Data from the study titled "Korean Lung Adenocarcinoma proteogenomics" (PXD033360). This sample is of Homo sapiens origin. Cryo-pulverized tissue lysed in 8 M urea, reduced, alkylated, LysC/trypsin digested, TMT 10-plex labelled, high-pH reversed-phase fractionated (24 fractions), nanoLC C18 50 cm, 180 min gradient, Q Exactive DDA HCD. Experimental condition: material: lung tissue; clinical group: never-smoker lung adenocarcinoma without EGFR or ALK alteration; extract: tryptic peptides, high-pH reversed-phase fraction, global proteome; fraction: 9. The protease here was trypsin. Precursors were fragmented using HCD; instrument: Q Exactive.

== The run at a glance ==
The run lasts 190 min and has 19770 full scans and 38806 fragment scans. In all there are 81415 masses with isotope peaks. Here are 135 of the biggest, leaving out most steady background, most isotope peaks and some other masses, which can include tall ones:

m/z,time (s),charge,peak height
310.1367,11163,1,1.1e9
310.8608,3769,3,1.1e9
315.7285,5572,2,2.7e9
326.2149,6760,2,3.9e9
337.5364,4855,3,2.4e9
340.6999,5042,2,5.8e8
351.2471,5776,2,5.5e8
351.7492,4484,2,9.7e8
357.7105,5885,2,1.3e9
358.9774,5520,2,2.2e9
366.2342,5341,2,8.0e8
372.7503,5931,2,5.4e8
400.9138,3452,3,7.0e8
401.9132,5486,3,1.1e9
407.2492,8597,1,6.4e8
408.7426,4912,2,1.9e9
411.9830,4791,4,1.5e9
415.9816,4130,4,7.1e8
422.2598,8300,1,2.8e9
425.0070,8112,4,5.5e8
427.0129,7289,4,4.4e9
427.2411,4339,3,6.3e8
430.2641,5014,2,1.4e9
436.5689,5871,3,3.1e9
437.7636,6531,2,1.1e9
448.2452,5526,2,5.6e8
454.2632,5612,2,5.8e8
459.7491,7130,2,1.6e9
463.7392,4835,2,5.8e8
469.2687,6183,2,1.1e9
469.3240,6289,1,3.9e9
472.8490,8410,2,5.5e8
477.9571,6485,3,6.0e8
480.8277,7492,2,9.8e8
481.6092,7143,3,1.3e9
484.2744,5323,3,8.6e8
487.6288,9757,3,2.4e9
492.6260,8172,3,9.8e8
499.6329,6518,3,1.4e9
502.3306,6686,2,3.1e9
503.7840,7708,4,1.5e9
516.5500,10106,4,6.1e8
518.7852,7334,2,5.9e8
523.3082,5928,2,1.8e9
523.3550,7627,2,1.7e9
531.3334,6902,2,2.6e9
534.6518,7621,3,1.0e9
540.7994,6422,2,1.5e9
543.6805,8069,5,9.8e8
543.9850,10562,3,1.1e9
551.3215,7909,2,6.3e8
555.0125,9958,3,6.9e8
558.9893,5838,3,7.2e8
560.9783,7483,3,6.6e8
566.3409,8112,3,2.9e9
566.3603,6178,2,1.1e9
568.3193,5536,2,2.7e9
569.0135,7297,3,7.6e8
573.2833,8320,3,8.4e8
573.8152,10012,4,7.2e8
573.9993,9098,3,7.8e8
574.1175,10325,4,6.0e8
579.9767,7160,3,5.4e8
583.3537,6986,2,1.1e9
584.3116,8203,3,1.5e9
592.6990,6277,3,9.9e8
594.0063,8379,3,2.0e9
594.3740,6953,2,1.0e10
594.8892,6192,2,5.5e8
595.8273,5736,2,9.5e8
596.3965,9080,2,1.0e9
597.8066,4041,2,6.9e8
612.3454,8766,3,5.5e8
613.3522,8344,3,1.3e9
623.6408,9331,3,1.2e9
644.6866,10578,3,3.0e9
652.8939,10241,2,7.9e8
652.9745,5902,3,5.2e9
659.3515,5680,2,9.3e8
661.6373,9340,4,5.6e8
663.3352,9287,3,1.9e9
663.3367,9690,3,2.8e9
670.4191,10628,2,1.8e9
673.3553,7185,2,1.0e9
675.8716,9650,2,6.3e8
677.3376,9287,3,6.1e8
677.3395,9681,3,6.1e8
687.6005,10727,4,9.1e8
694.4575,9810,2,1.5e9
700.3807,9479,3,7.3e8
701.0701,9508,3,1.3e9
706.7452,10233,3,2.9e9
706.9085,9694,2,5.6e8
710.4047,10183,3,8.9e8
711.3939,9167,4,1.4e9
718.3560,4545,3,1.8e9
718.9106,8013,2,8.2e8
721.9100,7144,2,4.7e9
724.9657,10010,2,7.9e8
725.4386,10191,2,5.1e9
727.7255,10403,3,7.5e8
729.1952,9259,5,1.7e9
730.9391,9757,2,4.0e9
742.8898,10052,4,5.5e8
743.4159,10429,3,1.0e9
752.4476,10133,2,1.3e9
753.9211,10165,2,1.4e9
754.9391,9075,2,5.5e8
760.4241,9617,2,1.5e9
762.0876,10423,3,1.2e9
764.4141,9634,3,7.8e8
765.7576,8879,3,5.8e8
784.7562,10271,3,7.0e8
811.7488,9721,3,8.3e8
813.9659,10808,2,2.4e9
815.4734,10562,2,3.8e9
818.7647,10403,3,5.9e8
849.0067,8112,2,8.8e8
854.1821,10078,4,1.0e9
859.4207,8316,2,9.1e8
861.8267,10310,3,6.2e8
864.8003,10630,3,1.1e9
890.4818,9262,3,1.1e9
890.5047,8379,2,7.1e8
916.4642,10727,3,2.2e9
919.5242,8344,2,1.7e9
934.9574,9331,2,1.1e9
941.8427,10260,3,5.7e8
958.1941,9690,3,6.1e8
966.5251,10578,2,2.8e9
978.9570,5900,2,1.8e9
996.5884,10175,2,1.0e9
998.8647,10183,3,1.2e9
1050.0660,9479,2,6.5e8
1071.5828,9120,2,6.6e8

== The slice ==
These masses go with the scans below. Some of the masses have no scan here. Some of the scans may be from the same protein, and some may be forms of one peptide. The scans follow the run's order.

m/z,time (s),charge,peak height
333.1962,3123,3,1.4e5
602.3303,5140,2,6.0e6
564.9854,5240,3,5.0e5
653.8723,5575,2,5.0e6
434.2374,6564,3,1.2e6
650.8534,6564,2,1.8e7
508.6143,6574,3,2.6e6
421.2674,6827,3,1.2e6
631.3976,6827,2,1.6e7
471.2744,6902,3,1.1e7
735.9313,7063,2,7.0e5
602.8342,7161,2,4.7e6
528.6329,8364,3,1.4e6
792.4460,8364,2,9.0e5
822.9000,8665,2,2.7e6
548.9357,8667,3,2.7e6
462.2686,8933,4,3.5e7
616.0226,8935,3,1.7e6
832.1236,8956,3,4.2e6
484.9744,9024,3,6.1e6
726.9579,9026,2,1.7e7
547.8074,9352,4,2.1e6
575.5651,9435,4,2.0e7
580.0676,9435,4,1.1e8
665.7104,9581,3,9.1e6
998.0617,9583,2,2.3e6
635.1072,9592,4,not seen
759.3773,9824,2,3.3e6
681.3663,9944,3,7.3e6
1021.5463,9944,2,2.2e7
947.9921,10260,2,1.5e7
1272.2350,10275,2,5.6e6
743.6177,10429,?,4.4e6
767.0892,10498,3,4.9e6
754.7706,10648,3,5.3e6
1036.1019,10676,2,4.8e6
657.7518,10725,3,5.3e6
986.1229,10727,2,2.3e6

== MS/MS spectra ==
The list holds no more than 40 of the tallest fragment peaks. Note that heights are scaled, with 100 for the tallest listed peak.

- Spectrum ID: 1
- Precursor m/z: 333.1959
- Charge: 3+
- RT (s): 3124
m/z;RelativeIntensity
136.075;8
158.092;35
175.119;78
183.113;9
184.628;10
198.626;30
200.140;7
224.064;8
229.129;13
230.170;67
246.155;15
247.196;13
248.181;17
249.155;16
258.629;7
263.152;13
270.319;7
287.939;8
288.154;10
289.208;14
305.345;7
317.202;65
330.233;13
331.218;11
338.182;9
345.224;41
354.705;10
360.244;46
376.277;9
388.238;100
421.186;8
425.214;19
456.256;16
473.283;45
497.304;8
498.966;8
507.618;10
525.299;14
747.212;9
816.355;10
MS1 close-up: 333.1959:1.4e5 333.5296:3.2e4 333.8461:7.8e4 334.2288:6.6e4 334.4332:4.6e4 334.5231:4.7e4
Matches:
* (tmt)-SAHQVAR [99%]
Matched peaks:
  158.092 y1-NH3
  175.119 y1
  229.129 y2-NH3
  230.170 whole tag
  246.155 y2
  263.152 b3^2
  289.208 a1
  317.202 b1
  345.224 y3
  360.244 a2
  388.238 b2
  456.256 y4-NH3
  473.283 y4
  497.304 a3
  525.299 b3

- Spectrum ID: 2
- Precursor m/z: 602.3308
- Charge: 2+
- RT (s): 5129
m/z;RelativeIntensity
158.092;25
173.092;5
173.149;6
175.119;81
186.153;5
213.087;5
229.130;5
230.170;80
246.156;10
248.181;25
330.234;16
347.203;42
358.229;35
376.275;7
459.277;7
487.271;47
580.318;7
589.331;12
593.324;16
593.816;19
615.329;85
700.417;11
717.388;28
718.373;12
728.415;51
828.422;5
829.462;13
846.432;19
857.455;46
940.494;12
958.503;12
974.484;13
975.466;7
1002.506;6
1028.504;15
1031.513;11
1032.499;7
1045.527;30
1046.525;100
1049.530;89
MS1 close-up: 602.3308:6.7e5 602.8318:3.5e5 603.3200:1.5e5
Matches:
* (tmt)-QEQLETAR [99%]
Matched peaks:
  158.092 y1-NH3
  173.092 int. TA
  175.119 y1
  229.130 y2-NH3
  230.170 whole tag
  246.156 y2
  330.234 a1
  347.203 y3
  358.229 b1
  459.277 a2
  487.271 b2
  589.331 y5
  593.324 prec-H2O^2
  593.816 prec-NH3^2
  615.329 b3
  700.417 a4
  717.388 y6
  728.415 b4
  828.422 y7-H2O
  829.462 a5
  846.432 y7
  857.455 b5
  940.494 b6-H2O
  958.503 b6

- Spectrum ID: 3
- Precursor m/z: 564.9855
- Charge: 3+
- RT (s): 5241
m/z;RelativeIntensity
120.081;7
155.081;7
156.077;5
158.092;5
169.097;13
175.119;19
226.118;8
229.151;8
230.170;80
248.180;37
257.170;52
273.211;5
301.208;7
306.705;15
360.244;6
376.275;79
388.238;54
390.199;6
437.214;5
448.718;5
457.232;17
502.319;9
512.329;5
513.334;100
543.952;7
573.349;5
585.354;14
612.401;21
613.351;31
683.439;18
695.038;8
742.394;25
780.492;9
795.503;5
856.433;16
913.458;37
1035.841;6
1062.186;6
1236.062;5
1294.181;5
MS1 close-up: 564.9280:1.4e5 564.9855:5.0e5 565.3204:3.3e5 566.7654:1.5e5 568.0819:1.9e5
Matches:
* (tmt)-ASPQENGPAVHK(tmt) [99%]
Matched peaks:
  155.081 int. GP
  169.097 int. PA
  226.118 int. PQ
  230.170 whole tag
  257.170 y2^2
  273.211 a1
  301.208 b1
  306.705 y3^2
  360.244 a2
  376.275 y1
  388.238 b2
  513.334 y2
  585.354 a4
  612.401 y3
  613.351 b4
  683.439 y4
  742.394 b5
  780.492 y5
  856.433 b6
  913.458 b7

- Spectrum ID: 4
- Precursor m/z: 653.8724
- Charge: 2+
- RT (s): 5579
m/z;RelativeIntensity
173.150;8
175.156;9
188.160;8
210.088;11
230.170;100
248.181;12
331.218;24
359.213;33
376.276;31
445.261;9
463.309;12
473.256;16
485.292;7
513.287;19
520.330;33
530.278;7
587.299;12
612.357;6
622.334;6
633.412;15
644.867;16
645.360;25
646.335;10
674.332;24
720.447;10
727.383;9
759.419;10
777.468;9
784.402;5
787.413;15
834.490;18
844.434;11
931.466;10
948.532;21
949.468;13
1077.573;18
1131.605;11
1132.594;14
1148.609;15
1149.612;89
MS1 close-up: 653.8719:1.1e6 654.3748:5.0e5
Matches:
* (tmt)-ENGGSLGSK(tmt) [99%]
Matched peaks:
  230.170 whole tag
  331.218 a1
  359.213 b1
  376.276 y1
  445.261 a2
  463.309 y2
  473.256 b2
  520.330 y3
  530.278 b3
  587.299 b4
  633.412 y4
  644.867 prec-H2O^2
  645.360 prec-NH3^2
  646.335 a5
  674.332 b5
  720.447 y5
  759.419 a6
  777.468 y6
  787.413 b6
  834.490 y7
  844.434 b7
  931.466 b8
  948.532 y8

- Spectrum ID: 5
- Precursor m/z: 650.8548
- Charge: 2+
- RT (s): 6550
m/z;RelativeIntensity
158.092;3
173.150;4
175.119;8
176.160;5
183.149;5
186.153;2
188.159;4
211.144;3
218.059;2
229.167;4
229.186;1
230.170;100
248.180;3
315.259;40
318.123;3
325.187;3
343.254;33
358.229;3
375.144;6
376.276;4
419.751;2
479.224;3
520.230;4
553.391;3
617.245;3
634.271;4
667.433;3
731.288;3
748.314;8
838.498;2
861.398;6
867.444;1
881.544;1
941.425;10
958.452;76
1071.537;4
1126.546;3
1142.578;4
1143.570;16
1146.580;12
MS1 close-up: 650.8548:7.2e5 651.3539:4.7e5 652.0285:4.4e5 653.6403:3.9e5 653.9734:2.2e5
Matches:
* (tmt)-IPLNNGAGC(cam)R [99%]
Matched peaks:
  158.092 y1-NH3
  175.119 y1
  183.149 int. PL-CO
  211.144 int. PL
  218.059 int. GC(cam)
  230.170 whole tag
  315.259 a1
  318.123 y2-NH3
  325.187 int. PLN
  343.254 b1
  375.144 y3-NH3
  520.230 y5
  553.391 b3
  617.245 y6-NH3
  634.271 y6
  667.433 b4
  731.288 y7-NH3
  748.314 y7
  838.498 b6
  861.398 y8
  941.425 y9-NH3
  958.452 y9

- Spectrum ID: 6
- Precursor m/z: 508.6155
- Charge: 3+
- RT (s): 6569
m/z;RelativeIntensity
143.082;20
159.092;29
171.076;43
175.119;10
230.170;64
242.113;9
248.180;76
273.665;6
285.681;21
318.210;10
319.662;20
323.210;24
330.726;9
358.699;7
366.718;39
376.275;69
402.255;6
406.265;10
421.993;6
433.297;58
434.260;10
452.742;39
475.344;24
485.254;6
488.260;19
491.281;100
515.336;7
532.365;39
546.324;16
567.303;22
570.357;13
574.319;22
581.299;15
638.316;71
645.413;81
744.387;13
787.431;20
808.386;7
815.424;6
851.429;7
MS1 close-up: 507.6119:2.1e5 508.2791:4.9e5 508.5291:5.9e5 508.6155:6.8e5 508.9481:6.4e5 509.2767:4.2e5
Matches:
* (tmt)-GFGM(ox)P(ox)GAP(ox)GVK(tmt) [75%]
* none of these [25%]
Matched peaks:
  143.082 int. P(ox)G-CO
  171.076 int. P(ox)G
  230.170 whole tag
  242.113 int. P(ox)GA
  323.210 y4^2
  376.275 y1
  406.265 a2
  434.260 b2
  475.344 y2
  491.281 b3
  515.336 y3-NH3
  532.365 y3
  574.319 b4-CH4SO
  638.316 b4
  645.413 y4
  744.387 b6-CH4SO
  808.386 b6
  815.424 b7-CH4SO

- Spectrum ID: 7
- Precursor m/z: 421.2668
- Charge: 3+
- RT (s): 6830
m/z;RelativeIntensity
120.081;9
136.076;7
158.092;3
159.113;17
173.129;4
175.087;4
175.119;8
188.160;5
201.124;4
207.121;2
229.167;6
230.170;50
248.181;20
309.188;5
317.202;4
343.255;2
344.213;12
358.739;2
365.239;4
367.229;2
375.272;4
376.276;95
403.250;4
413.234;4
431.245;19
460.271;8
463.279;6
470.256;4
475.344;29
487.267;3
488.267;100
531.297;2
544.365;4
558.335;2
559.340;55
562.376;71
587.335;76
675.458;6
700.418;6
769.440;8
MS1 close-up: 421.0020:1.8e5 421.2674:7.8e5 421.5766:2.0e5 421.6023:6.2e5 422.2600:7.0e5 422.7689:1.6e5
Matches:
* (tmt)-NSGVISVK(tmt) [99%]
Matched peaks:
  173.129 int. IS-CO
  201.124 int. IS
  230.170 whole tag
  344.213 b1
  376.276 y1
  403.250 a2
  413.234 b2-H2O
  431.245 b2
  460.271 a3
  470.256 b3-H2O
  475.344 y2
  488.267 b3
  544.365 y3-H2O
  559.340 a4
  562.376 y3
  587.335 b4
  675.458 y4
  700.418 b5
  769.440 b6-H2O

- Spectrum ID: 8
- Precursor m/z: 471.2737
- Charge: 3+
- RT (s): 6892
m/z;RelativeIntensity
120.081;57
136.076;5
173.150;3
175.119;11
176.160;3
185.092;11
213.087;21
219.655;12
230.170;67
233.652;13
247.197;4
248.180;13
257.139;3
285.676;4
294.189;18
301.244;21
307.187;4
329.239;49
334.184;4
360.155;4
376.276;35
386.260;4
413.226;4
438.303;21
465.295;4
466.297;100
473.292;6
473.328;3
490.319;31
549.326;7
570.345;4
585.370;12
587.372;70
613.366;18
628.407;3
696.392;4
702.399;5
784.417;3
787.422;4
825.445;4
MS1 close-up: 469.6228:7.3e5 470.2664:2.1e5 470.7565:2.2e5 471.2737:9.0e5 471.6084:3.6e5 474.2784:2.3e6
Matches:
* (tmt)-VHFPDPNK(tmt) [99%]
Matched peaks:
  120.081 immonium F
  185.092 int. PD-CO
  213.087 int. PD
  230.170 whole tag
  233.652 b2^2
  285.676 y3-NH3^2
  294.189 y3^2
  301.244 a1
  307.187 b3^2
  329.239 b1
  360.155 int. FPD
  376.276 y1
  413.226 b5^2
  438.303 a2
  466.297 b2
  473.292 y2-NH3
  490.319 y2
  570.345 y3-NH3
  585.370 a3
  587.372 y3
  613.366 b3
  702.399 y4
  825.445 b5

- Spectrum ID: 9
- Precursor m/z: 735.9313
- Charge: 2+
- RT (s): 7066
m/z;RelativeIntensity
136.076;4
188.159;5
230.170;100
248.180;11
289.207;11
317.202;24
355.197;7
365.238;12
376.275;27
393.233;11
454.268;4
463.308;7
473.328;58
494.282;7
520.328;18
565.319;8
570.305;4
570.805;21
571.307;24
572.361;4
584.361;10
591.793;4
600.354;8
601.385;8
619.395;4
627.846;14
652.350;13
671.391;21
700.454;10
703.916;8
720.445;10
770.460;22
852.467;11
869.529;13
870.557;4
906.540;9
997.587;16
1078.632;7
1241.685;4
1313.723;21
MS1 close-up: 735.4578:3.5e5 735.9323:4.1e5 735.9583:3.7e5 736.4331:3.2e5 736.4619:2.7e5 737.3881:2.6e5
Matches:
* (tmt)-YTASVTVGSK(tmt) [99%]
Matched peaks:
  136.076 immonium Y
  230.170 whole tag
  365.238 a1
  376.275 y1
  393.233 b1
  463.308 y2
  494.282 b2
  520.328 y3
  565.319 b3
  601.385 y4-H2O
  619.395 y4
  652.350 b4
  720.445 y5
  852.467 b6
  906.540 y7
  1078.632 y9
Looks chimeric with: (tmt)-SPSVAVVQPK(tmt) [z=2] - y2 473.328, b4 600.354, b5 671.391, y4 700.454, b6 770.460, b7 869.529, y6 870.557, b8 997.587

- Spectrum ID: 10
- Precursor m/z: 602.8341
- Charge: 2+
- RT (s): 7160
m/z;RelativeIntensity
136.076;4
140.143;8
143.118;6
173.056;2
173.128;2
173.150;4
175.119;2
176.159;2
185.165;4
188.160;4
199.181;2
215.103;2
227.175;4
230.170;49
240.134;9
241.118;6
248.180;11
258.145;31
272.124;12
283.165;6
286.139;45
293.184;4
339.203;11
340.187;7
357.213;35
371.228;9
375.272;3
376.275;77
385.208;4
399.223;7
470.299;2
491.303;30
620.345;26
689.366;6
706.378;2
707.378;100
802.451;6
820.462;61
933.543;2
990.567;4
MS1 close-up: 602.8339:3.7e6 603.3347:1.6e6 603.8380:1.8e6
Matches:
* VDGILSEDK(tmt) [99%]
Matched peaks:
  173.056 int. DG
  199.181 int. IL-CO
  215.103 b2
  227.175 int. IL
  230.170 whole tag
  272.124 b3
  286.139 int. DGI
  357.213 a4
  371.228 int. GILS
  376.275 y1
  385.208 b4
  399.223 int. DGIL
  491.303 y2
  620.345 y3
  689.366 y4-H2O
  707.378 y4
  802.451 y5-H2O
  820.462 y5
  933.543 y6
  990.567 y7

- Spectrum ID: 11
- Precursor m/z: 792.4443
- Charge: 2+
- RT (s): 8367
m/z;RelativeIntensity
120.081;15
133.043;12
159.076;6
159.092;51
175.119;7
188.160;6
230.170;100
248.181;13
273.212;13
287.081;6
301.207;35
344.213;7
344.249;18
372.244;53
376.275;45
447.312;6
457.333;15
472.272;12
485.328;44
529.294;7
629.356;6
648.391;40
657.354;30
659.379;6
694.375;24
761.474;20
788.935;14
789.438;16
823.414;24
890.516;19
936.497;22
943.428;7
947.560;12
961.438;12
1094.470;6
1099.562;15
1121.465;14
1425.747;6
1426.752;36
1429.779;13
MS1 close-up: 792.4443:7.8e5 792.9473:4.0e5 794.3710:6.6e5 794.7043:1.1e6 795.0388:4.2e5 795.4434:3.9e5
Matches:
* (tmt)-AALYLEC(cam)SAK(tmt) [99%]
Matched peaks:
  133.043 immonium C(cam)
  159.076 int. SA
  230.170 whole tag
  273.212 a1
  301.207 b1
  344.249 a2
  372.244 b2
  376.275 y1
  447.312 y2
  457.333 a3
  485.328 b3
  648.391 b4
  694.375 y4
  761.474 b5
  823.414 y5
  890.516 b6
  936.497 y6
  1099.562 y7

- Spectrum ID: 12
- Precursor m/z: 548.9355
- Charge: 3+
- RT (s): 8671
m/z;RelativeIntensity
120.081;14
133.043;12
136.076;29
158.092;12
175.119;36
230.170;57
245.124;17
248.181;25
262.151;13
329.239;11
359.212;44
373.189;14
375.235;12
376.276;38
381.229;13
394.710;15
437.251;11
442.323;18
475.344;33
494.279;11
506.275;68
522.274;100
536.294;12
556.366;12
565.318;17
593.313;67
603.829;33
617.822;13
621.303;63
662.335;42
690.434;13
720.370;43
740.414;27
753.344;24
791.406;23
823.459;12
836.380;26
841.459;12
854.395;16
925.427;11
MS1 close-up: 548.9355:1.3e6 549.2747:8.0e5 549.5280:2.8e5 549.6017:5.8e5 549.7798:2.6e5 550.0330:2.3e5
Matches:
* (tmt)-EYAC(cam)TAVDMISR [99%]
Matched peaks:
  133.043 immonium C(cam)
  136.076 immonium Y
  158.092 y1-NH3
  175.119 y1
  230.170 whole tag
  245.124 y2-NH3
  262.151 y2
  359.212 b1
  375.235 y3
  494.279 a2
  506.275 y4
  522.274 b2
  565.318 a3
  593.313 b3
  621.303 y5
  720.370 y6
  753.344 b4
  791.406 y7
  836.380 b5-H2O
  854.395 b5
  925.427 b6

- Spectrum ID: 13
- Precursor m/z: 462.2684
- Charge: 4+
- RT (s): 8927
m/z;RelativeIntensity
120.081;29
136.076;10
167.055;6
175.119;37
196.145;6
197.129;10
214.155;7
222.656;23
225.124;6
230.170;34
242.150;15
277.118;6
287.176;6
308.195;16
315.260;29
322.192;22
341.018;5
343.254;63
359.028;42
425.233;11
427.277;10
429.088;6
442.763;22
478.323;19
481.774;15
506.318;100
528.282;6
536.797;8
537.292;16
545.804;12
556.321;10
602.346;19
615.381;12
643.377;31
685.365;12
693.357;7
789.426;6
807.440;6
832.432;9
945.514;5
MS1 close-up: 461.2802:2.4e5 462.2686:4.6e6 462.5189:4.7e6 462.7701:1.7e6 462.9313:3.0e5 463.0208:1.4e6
Matches:
* (tmt)-IYHLQLFEELRR [99%]
Matched peaks:
  120.081 immonium F
  136.076 immonium Y
  175.119 y1
  214.155 int. LQ-CO
  222.656 y3^2
  230.170 whole tag
  242.150 int. LQ
  277.118 int. FE
  287.176 y4^2
  315.260 a1
  322.192 b3^2
  343.254 b1
  425.233 y6^2
  427.277 y3-NH3
  442.763 b5^2
  478.323 a2
  481.774 y7^2
  506.318 b2
  536.797 y8-H2O^2
  537.292 y8-NH3^2
  545.804 y8^2
  556.321 y4-NH3
  602.346 y9^2
  615.381 a3
  643.377 b3
  685.365 y5-NH3
  832.432 y6-NH3
  945.514 y7-NH3

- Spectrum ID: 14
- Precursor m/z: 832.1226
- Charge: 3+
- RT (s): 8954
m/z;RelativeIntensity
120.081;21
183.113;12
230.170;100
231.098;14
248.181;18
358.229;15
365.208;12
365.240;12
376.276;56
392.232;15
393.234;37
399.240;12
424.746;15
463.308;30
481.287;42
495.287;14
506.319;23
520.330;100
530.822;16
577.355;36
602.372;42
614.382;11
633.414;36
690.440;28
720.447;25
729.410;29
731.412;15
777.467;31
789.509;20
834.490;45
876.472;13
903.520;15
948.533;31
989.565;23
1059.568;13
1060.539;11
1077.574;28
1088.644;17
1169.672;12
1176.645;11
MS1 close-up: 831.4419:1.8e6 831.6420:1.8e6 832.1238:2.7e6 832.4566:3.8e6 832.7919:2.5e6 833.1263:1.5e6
Against scan 4, the neutral mass is about 1187.62 Da heavier. Recurring here: that scan's y1, y2, y3, y4, y5, y6, y7 and y8.
Matches:
* QK(tmt)GADFLVTEVENGGSLGSK(tmt) [98%]
Matched peaks:
  120.081 immonium F
  230.170 whole tag
  231.098 int. TE
  365.208 b5^2
  376.276 y1
  463.308 y2
  495.287 b7^2
  520.330 y3
  614.382 b4
  633.414 y4
  720.447 y5
  729.410 b5
  777.467 y6
  834.490 y7
  876.472 b6
  948.533 y8
  989.565 b7
  1059.568 y9-H2O
  1060.539 y9-NH3
  1077.574 y9
  1176.645 y10

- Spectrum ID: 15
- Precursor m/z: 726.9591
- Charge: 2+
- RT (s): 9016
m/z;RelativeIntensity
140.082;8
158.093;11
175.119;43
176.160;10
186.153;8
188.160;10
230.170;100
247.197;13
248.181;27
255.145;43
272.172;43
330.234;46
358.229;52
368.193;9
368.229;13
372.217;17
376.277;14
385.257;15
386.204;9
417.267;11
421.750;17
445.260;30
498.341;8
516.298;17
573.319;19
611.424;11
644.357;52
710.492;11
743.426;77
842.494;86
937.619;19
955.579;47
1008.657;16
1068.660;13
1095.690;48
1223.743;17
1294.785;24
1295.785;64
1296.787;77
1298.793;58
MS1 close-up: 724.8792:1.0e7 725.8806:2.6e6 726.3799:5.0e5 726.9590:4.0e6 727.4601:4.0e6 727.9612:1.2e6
Matches:
* (tmt)-QSAGAVVIILPR [99%]
Matched peaks:
  158.093 y1-NH3
  175.119 y1
  230.170 whole tag
  255.145 y2-NH3
  272.172 y2
  330.234 a1
  358.229 b1
  368.229 y3-NH3
  385.257 y3
  417.267 a2
  445.260 b2
  498.341 y4
  516.298 b3
  573.319 b4
  611.424 y5
  644.357 b5
  710.492 y6
  743.426 b6
  842.494 b7
  937.619 y9
  955.579 b8
  1008.657 y10
  1068.660 b9
  1095.690 y11

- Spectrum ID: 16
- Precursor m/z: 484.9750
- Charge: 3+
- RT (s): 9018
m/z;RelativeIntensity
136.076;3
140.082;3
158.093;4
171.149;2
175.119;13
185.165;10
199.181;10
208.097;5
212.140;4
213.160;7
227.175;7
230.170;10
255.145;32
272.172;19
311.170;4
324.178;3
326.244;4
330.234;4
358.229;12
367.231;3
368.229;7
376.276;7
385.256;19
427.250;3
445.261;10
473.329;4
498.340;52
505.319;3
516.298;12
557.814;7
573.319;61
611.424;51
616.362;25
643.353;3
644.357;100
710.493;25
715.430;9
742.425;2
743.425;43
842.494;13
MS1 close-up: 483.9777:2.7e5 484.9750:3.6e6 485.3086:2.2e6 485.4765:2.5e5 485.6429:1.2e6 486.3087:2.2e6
Same neutral mass as scan 15, in a different charge state and at about the same time. Recurring here: that scan's b6, b7, y1, y2, y3, y4, y5 and y6.
Matches:
* (tmt)-QSAGAVVIILPR [99%]
Matched peaks:
  158.093 y1-NH3
  175.119 y1
  185.165 int. VI-CO
  199.181 int. II-CO
  213.160 int. VI
  227.175 int. II
  230.170 whole tag
  255.145 y2-NH3
  272.172 y2
  326.244 int. VII
  330.234 a1
  358.229 b1
  368.229 y3-NH3
  385.256 y3
  427.250 b2-H2O
  445.261 b2
  498.340 y4
  516.298 b3
  573.319 b4
  611.424 y5
  616.362 a5
  644.357 b5
  710.493 y6
  715.430 a6
  743.425 b6
  842.494 b7

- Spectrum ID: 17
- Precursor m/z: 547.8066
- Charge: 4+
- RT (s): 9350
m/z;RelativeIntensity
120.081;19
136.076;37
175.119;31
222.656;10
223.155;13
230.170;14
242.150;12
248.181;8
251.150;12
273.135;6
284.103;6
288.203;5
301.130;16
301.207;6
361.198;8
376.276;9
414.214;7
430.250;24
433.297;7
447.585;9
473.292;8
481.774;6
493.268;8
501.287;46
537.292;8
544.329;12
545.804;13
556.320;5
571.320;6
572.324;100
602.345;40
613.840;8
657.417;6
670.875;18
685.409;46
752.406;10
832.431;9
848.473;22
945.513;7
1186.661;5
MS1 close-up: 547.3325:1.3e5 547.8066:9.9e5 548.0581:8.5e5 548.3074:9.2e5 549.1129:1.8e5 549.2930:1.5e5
Compared with scan 13, this peptide measures about 342.15 Da heavier. Shared peaks include that scan's y1, y3^2, y7^2, y8^2 and y9^2. Moved by the same mass, divided by the ion's charge: that scan's b1 to 685.409 (b5 here), b2 to 848.473 (b6 here), b3^2 to 493.268 (b7^2 here), b5^2 to 613.840 (b9^2 here).
Matches:
* (tmt)-AEAAIYHLQLFEELRR [99%]
Matched peaks:
  120.081 immonium F
  136.076 immonium Y
  175.119 y1
  222.656 y3^2
  223.155 int. HL-CO
  230.170 whole tag
  242.150 int. LQ
  251.150 int. HL
  273.135 int. YH-CO
  301.130 int. YH
  301.207 b1
  414.214 int. IYH
  430.250 b2
  447.585 y10^3
  473.292 a3
  481.774 y7^2
  493.268 b7^2
  501.287 b3
  537.292 y8-NH3^2
  544.329 a4
  545.804 y8^2
  556.320 y4-NH3
  572.324 b4
  602.345 y9^2
  613.840 b9^2
  657.417 a5
  670.875 y10^2
  685.409 b5
  752.406 y11^2
  832.431 y6-NH3
  848.473 b6
  945.513 y7-NH3
  1186.661 y9-NH3

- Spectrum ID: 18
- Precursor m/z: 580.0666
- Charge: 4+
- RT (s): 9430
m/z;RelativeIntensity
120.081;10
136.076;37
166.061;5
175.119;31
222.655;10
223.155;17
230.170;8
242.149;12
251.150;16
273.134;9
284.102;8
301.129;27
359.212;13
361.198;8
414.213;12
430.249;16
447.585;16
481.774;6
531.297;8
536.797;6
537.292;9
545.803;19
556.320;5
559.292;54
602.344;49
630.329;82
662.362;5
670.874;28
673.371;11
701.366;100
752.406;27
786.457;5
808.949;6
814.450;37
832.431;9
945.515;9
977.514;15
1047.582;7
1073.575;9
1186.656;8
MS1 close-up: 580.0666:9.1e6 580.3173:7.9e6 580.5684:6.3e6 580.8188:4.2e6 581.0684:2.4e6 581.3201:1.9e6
Compared with scan 17, the neutral mass is about 129.04 Da heavier. Recurring here: scan 17's y1, y3^2, y7^2, y8^2, y9^2, y10^2, y10^3 and y11^2. Shifted by that mass: scan 17's b1 to 430.249 (b2 here), b2 to 559.292 (b3 here), b3 to 630.329 (b4 here), b4 to 701.366 (b5 here), b5 to 814.450 (b6 here).
Matches:
* (tmt)-EAEAAIYHLQLFEELRR [99%]
Matched peaks:
  120.081 immonium F
  136.076 immonium Y
  175.119 y1
  222.655 y3^2
  223.155 int. HL-CO
  230.170 whole tag
  242.149 int. LQ
  251.150 int. HL
  273.134 int. YH-CO
  301.129 int. YH
  359.212 b1
  414.213 int. IYH
  430.249 b2
  447.585 y10^3
  481.774 y7^2
  531.297 a3
  536.797 y8-H2O^2
  537.292 y8-NH3^2
  545.803 y8^2
  556.320 y4-NH3
  559.292 b3
  602.344 y9^2
  630.329 b4
  662.362 y10-NH3^2
  670.874 y10^2
  673.371 a5
  701.366 b5
  752.406 y11^2
  786.457 a6
  808.949 y12^2
  814.450 b6
  832.431 y6-NH3
  945.515 y7-NH3
  977.514 b7
  1073.575 y8-NH3
  1186.656 y9-NH3

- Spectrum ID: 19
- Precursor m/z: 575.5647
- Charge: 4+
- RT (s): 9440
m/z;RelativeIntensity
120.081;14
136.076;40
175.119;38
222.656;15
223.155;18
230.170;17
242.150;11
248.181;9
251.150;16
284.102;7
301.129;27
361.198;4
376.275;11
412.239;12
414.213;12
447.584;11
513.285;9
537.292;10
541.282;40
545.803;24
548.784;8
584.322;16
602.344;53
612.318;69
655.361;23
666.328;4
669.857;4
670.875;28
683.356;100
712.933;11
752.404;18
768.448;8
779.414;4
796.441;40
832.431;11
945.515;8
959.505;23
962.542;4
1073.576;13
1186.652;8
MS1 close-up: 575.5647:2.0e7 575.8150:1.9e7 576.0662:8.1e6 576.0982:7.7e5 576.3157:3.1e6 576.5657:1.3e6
Compared with scan 18, the neutral mass is about 18.01 Da lighter. Recurring here: that scan's y1, y3^2, y8^2, y9^2, y10^2, y10^3 and y11^2. Moved by the same mass: scan 18's b2 to 412.239, b3 to 541.282, b4 to 612.318, b5 to 683.356, b6 to 796.441.
Matches:
* (tmt)-E(-h2o)AEAAIYHLQLFEELRR [85%]
* none of these [15%]
Matched peaks:
  120.081 immonium F
  136.076 immonium Y
  175.119 y1
  222.656 y3^2
  223.155 int. HL-CO
  230.170 whole tag
  242.150 int. LQ
  251.150 int. HL
  301.129 int. YH
  412.239 b2
  414.213 int. IYH
  447.584 y10^3
  513.285 a3
  537.292 y8-NH3^2
  541.282 b3
  545.803 y8^2
  548.784 b8^2
  584.322 a4
  602.344 y9^2
  612.318 b4
  655.361 a5
  670.875 y10^2
  683.356 b5
  752.404 y11^2
  768.448 a6
  796.441 b6
  832.431 y6-NH3
  945.515 y7-NH3
  959.505 b7
  962.542 y7
  1073.576 y8-NH3
  1186.652 y9-NH3

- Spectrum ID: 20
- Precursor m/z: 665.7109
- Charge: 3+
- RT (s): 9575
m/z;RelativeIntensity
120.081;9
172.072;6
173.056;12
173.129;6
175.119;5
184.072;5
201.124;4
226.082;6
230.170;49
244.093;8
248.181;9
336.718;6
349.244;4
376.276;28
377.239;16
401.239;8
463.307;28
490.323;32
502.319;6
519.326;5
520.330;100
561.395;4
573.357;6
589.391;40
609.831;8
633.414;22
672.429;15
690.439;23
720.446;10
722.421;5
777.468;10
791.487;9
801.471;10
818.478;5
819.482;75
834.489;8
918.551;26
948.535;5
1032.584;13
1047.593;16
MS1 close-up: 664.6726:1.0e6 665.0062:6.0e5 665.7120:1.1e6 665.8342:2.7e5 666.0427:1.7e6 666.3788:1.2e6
Compared with scan 14, the neutral mass is about 499.24 Da lighter. The peaks in common include that scan's y1, y2, y3, y4, y5, y6, y7 and y8. Shifted by that mass: that scan's b6 to 377.239 (b1 here), b7 to 490.323 (b2 here).
Matches:
* (tmt)-FLVTEVENGGSLGSK(tmt) [99%]
Matched peaks:
  120.081 immonium F
  172.072 int. NG
  173.129 int. VT-CO
  201.124 int. VT
  226.082 int. EN-H2O
  230.170 whole tag
  244.093 int. EN
  349.244 a1
  376.276 y1
  377.239 b1
  463.307 y2
  490.323 b2
  502.319 y3-H2O
  520.330 y3
  561.395 a3
  589.391 b3
  633.414 y4
  672.429 b4-H2O
  690.439 b4
  720.446 y5
  777.468 y6
  791.487 a5
  801.471 b5-H2O
  819.482 b5
  834.489 y7
  918.551 b6
  948.535 y8
  1047.593 b7

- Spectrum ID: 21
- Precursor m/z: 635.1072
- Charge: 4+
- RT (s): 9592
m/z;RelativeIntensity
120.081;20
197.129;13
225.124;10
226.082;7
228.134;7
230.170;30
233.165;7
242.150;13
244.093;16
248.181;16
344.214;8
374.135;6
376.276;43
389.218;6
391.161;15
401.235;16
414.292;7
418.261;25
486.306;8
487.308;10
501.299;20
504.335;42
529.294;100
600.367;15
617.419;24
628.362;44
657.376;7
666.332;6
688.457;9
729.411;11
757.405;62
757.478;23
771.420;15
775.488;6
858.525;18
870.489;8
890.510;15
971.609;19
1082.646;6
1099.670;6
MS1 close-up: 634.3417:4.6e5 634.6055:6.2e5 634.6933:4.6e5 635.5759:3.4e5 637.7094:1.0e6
Matches:
* (tmt)-NGQVELNEFLQLM(ox)SAIQK(tmt) picked at isotope +1 [85%]
* none of these [15%]
Matched peaks:
  120.081 immonium F
  226.082 int. NE-H2O
  228.134 int. QV
  230.170 whole tag
  242.150 int. LQ
  244.093 int. NE
  344.214 b1
  376.276 y1
  389.218 int. FLQ
  391.161 int. NEF
  401.235 b2
  487.308 y2-NH3
  501.299 a3
  504.335 y2
  529.294 b3
  600.367 a4
  617.419 y3
  628.362 b4
  688.457 y4
  729.411 a5
  757.405 b5
  757.478 y5-H2O
  775.488 y5
  858.525 y6-CH4SO
  870.489 b6
  971.609 y7-CH4SO
  1099.670 y8-CH4SO

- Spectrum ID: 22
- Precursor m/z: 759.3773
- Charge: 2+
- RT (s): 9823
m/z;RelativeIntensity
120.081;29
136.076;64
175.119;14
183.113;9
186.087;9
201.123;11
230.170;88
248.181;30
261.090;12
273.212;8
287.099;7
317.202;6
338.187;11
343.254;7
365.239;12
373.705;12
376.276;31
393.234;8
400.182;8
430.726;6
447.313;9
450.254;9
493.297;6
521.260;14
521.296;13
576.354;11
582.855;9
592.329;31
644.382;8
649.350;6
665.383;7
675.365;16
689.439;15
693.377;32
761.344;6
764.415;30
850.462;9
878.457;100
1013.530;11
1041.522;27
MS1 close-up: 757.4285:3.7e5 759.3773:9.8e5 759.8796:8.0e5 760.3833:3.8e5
Matches:
* (tmt)-YGAATANYMEVV [99%]
Matched peaks:
  136.076 immonium Y
  186.087 int. AN
  230.170 whole tag
  261.090 int. ME
  365.239 a1
  393.234 b1
  450.254 b2
  493.297 a3
  521.296 b3
  592.329 b4
  665.383 a5
  675.365 b5-H2O
  693.377 b5
  764.415 b6
  850.462 a7
  878.457 b7
  1013.530 a8
  1041.522 b8

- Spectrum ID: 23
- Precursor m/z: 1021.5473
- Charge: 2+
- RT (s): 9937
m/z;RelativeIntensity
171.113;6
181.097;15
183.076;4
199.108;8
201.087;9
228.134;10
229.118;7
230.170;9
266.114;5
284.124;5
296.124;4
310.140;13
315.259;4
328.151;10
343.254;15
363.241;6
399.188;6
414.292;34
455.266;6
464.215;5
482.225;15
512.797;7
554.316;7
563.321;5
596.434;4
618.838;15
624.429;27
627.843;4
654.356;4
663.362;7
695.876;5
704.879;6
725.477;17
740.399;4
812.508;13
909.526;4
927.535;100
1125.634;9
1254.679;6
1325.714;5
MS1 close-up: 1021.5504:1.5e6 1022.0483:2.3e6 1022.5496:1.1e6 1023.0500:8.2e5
Matches:
* (tmt)-LAPITSDPTEATAVGAVEA [99%]
Matched peaks:
  171.113 int. AV
  181.097 int. PT-H2O
  199.108 int. PT
  201.087 y2-H2O
  228.134 int. AVG
  229.118 int. VE
  230.170 whole tag
  310.140 int. PTE-H2O
  315.259 a1
  328.151 int. PTE
  343.254 b1
  399.188 int. PTEA
  414.292 b2
  596.434 a4
  624.429 b4
  725.477 b5
  812.508 b6
  909.526 b7-H2O
  927.535 b7
  1125.634 b9
  1254.679 b10
  1325.714 b11

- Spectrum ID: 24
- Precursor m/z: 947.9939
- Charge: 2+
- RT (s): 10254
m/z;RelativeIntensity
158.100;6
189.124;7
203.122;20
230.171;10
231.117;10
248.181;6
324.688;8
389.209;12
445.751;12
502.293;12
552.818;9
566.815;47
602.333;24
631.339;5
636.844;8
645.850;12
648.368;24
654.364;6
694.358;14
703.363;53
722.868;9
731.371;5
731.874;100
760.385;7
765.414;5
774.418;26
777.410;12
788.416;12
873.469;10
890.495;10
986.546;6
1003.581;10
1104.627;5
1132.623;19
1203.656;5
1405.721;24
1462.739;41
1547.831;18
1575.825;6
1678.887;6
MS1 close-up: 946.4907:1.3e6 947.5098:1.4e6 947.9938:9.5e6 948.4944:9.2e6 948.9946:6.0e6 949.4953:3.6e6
Matches:
* (tmt)-RFDEILEASDGIMVA [99%]
Matched peaks:
  189.124 y2
  203.122 int. MV-CO
  230.171 whole tag
  231.117 int. MV
  566.815 b7^2
  602.333 b8^2
  631.339 b3-NH3
  636.844 b9-H2O^2
  645.850 b9^2
  648.368 b3
  694.358 b10-H2O^2
  703.363 b10^2
  722.868 b11-H2O^2
  731.874 b11^2
  760.385 b4-NH3
  777.410 b4
  788.416 b12^2
  873.469 b5-NH3
  890.495 b5
  986.546 b6-NH3
  1003.581 b6
  1104.627 a7
  1132.623 b7
  1203.656 b8
  1405.721 b10
  1462.739 b11
  1547.831 a12
  1575.825 b12

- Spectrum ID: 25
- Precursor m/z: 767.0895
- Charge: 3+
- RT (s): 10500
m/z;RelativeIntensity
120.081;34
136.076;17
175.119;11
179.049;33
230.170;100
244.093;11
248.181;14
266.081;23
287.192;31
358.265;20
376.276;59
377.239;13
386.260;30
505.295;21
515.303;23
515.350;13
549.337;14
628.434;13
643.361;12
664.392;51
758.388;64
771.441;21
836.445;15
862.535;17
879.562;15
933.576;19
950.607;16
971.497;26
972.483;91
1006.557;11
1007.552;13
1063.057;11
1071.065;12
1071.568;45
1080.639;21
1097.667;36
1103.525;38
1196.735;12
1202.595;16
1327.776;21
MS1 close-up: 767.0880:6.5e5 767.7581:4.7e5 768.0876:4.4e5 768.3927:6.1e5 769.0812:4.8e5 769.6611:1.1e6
Matches:
* (tmt)-GVEQDVDMVFASFIRK(tmt) [99%]
Matched peaks:
  120.081 immonium F
  230.170 whole tag
  244.093 int. QD
  287.192 b1
  358.265 a2
  376.276 y1
  386.260 b2
  515.303 b3
  515.350 y2-NH3
  549.337 y7^2
  628.434 y3-NH3
  643.361 b4
  664.392 y9^2
  758.388 b5
  771.441 y11^2
  862.535 y5-NH3
  879.562 y5
  933.576 y6-NH3
  950.607 y6
  972.483 b7
  1080.639 y7-NH3
  1097.667 y7
  1103.525 b8
  1196.735 y8
  1202.595 b9
  1327.776 y9

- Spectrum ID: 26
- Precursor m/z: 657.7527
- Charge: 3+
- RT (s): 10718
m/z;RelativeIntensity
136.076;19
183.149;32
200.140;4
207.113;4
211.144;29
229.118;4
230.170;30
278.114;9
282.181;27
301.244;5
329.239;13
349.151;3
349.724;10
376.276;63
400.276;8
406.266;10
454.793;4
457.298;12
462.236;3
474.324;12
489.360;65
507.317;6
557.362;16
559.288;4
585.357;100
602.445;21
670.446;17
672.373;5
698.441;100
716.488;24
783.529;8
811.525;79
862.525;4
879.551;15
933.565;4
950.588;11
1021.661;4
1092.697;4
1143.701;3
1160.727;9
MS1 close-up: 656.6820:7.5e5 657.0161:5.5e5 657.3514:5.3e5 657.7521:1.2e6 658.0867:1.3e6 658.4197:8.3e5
Matches:
* (tmt)-VAGQLLPLAYNLLK(tmt) [99%]
Matched peaks:
  136.076 immonium Y
  183.149 int. LP-CO
  211.144 int. LP
  230.170 whole tag
  278.114 int. YN
  282.181 int. PLA
  301.244 a1
  329.239 b1
  349.151 int. AYN
  376.276 y1
  400.276 b2
  457.298 b3
  462.236 int. LAYN
  489.360 y2
  557.362 a4
  559.288 int. PLAYN
  585.357 b4
  602.445 y3
  670.446 a5
  672.373 int. PLAYNL
  698.441 b5
  716.488 y4
  783.529 a6
  811.525 b6
  862.525 y5-NH3
  879.551 y5
  933.565 y6-NH3
  950.588 y6
  1021.661 b8
  1092.697 b9
  1143.701 y8-NH3
  1160.727 y8

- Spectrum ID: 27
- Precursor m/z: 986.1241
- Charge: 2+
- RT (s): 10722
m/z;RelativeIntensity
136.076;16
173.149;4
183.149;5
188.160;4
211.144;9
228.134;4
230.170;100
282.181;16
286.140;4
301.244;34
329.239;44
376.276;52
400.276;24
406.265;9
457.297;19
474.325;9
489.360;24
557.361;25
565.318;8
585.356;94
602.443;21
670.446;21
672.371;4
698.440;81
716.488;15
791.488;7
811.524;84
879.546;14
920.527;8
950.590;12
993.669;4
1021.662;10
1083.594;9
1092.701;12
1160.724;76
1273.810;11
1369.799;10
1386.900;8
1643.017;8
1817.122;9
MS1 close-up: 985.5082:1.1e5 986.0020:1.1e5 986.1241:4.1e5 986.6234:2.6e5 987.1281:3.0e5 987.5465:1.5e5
Same neutral mass as scan 26, at another charge and at about the same time. Shared peaks include that scan's b9, y1, y2, y3, y4, y5, y6 and y8.
Matches:
* (tmt)-VAGQLLPLAYNLLK(tmt) [99%]
Matched peaks:
  136.076 immonium Y
  183.149 int. LP-CO
  211.144 int. LP
  228.134 int. NL
  230.170 whole tag
  282.181 int. PLA
  301.244 a1
  329.239 b1
  376.276 y1
  400.276 b2
  457.297 b3
  489.360 y2
  557.361 a4
  585.356 b4
  602.443 y3
  670.446 a5
  672.371 int. PLAYNL
  698.440 b5
  716.488 y4
  811.524 b6
  879.546 y5
  950.590 y6
  993.669 a8
  1021.662 b8
  1092.701 b9
  1160.724 y8
  1273.810 y9
  1369.799 b11
  1386.900 y10
  1643.017 y13

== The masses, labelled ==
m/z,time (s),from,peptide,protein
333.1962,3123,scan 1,(tmt)-SAHQVAR,PKM
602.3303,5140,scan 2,(tmt)-QEQLETAR,GPD2
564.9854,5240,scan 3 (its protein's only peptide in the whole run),(tmt)-ASPQENGPAVHK(tmt),PRRC2B (rests on one peptide)
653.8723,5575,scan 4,(tmt)-ENGGSLGSK(tmt),PKM
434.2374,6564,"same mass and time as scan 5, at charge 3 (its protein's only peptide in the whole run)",(tmt)-IPLNNGAGC(cam)R,ERGIC1 (rests on one peptide)
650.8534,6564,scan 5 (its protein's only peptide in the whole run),(tmt)-IPLNNGAGC(cam)R,ERGIC1 (rests on one peptide)
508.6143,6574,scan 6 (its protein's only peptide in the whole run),(tmt)-GFGM(ox)P(ox)GAP(ox)GVK(tmt) (uncertain),"COL8A1, if the peptide is right (rests on one peptide)"
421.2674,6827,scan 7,(tmt)-NSGVISVK(tmt),CPNE3
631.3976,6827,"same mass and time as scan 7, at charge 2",(tmt)-NSGVISVK(tmt),CPNE3
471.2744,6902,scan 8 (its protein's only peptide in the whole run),(tmt)-VHFPDPNK(tmt),UBE2F (rests on one peptide)
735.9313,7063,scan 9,(tmt)-YTASVTVGSK(tmt),RHOF
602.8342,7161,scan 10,VDGILSEDK(tmt),NAPSA
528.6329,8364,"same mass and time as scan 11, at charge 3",(tmt)-AALYLEC(cam)SAK(tmt),RHOF
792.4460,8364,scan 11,(tmt)-AALYLEC(cam)SAK(tmt),RHOF
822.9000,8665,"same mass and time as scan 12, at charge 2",(tmt)-EYAC(cam)TAVDMISR,GPD2
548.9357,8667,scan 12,(tmt)-EYAC(cam)TAVDMISR,GPD2
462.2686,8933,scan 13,(tmt)-IYHLQLFEELRR,PKM
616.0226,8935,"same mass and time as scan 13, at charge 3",(tmt)-IYHLQLFEELRR,PKM
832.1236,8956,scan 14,QK(tmt)GADFLVTEVENGGSLGSK(tmt),PKM
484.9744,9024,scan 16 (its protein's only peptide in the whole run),(tmt)-QSAGAVVIILPR,NCLN (rests on one peptide)
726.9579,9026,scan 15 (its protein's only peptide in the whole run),(tmt)-QSAGAVVIILPR,NCLN (rests on one peptide)
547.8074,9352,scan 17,(tmt)-AEAAIYHLQLFEELRR,PKM
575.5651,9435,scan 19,(tmt)-E(-h2o)AEAAIYHLQLFEELRR,PKM
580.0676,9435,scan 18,(tmt)-EAEAAIYHLQLFEELRR,PKM
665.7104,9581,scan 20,(tmt)-FLVTEVENGGSLGSK(tmt),PKM
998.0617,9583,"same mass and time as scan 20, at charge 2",(tmt)-FLVTEVENGGSLGSK(tmt),PKM
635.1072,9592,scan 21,(tmt)-NGQVELNEFLQLM(ox)SAIQK(tmt) picked at isotope +1,GPD2
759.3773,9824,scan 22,(tmt)-YGAATANYMEVV,GPD2
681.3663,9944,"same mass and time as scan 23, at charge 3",(tmt)-LAPITSDPTEATAVGAVEA,PKM
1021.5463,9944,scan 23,(tmt)-LAPITSDPTEATAVGAVEA,PKM
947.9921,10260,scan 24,(tmt)-RFDEILEASDGIMVA,PKM
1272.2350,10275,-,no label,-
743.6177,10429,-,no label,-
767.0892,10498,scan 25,(tmt)-GVEQDVDMVFASFIRK(tmt),PKM
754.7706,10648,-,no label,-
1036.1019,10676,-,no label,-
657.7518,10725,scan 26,(tmt)-VAGQLLPLAYNLLK(tmt),HPF1 (or a close relative)
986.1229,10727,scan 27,(tmt)-VAGQLLPLAYNLLK(tmt),HPF1 (or a close relative)

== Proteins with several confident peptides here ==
- Scans 1, 4, 13, 14, 17, 18, 19, 20, 23, 24 and 25: 10 peptides of Pyruvate kinase PKM (PKM, P14618). These scans cover residues 187-206, 232-247, 279-293, 384-419 and 437-443 of its 531 residues.
- Scans 2, 12, 21 and 22: 4 peptides of Glycerol-3-phosphate dehydrogenase, mitochondrial (GPD2, P43304). These scans cover residues 239-250, 543-554, 589-596 and 676-693 of its 727 residues.
- Scans 9 and 11: 2 peptides of Rho-related GTP-binding protein RhoF (RHOF, Q9HBH0). These scans cover residues 56-65 and 167-176 of its 211 residues.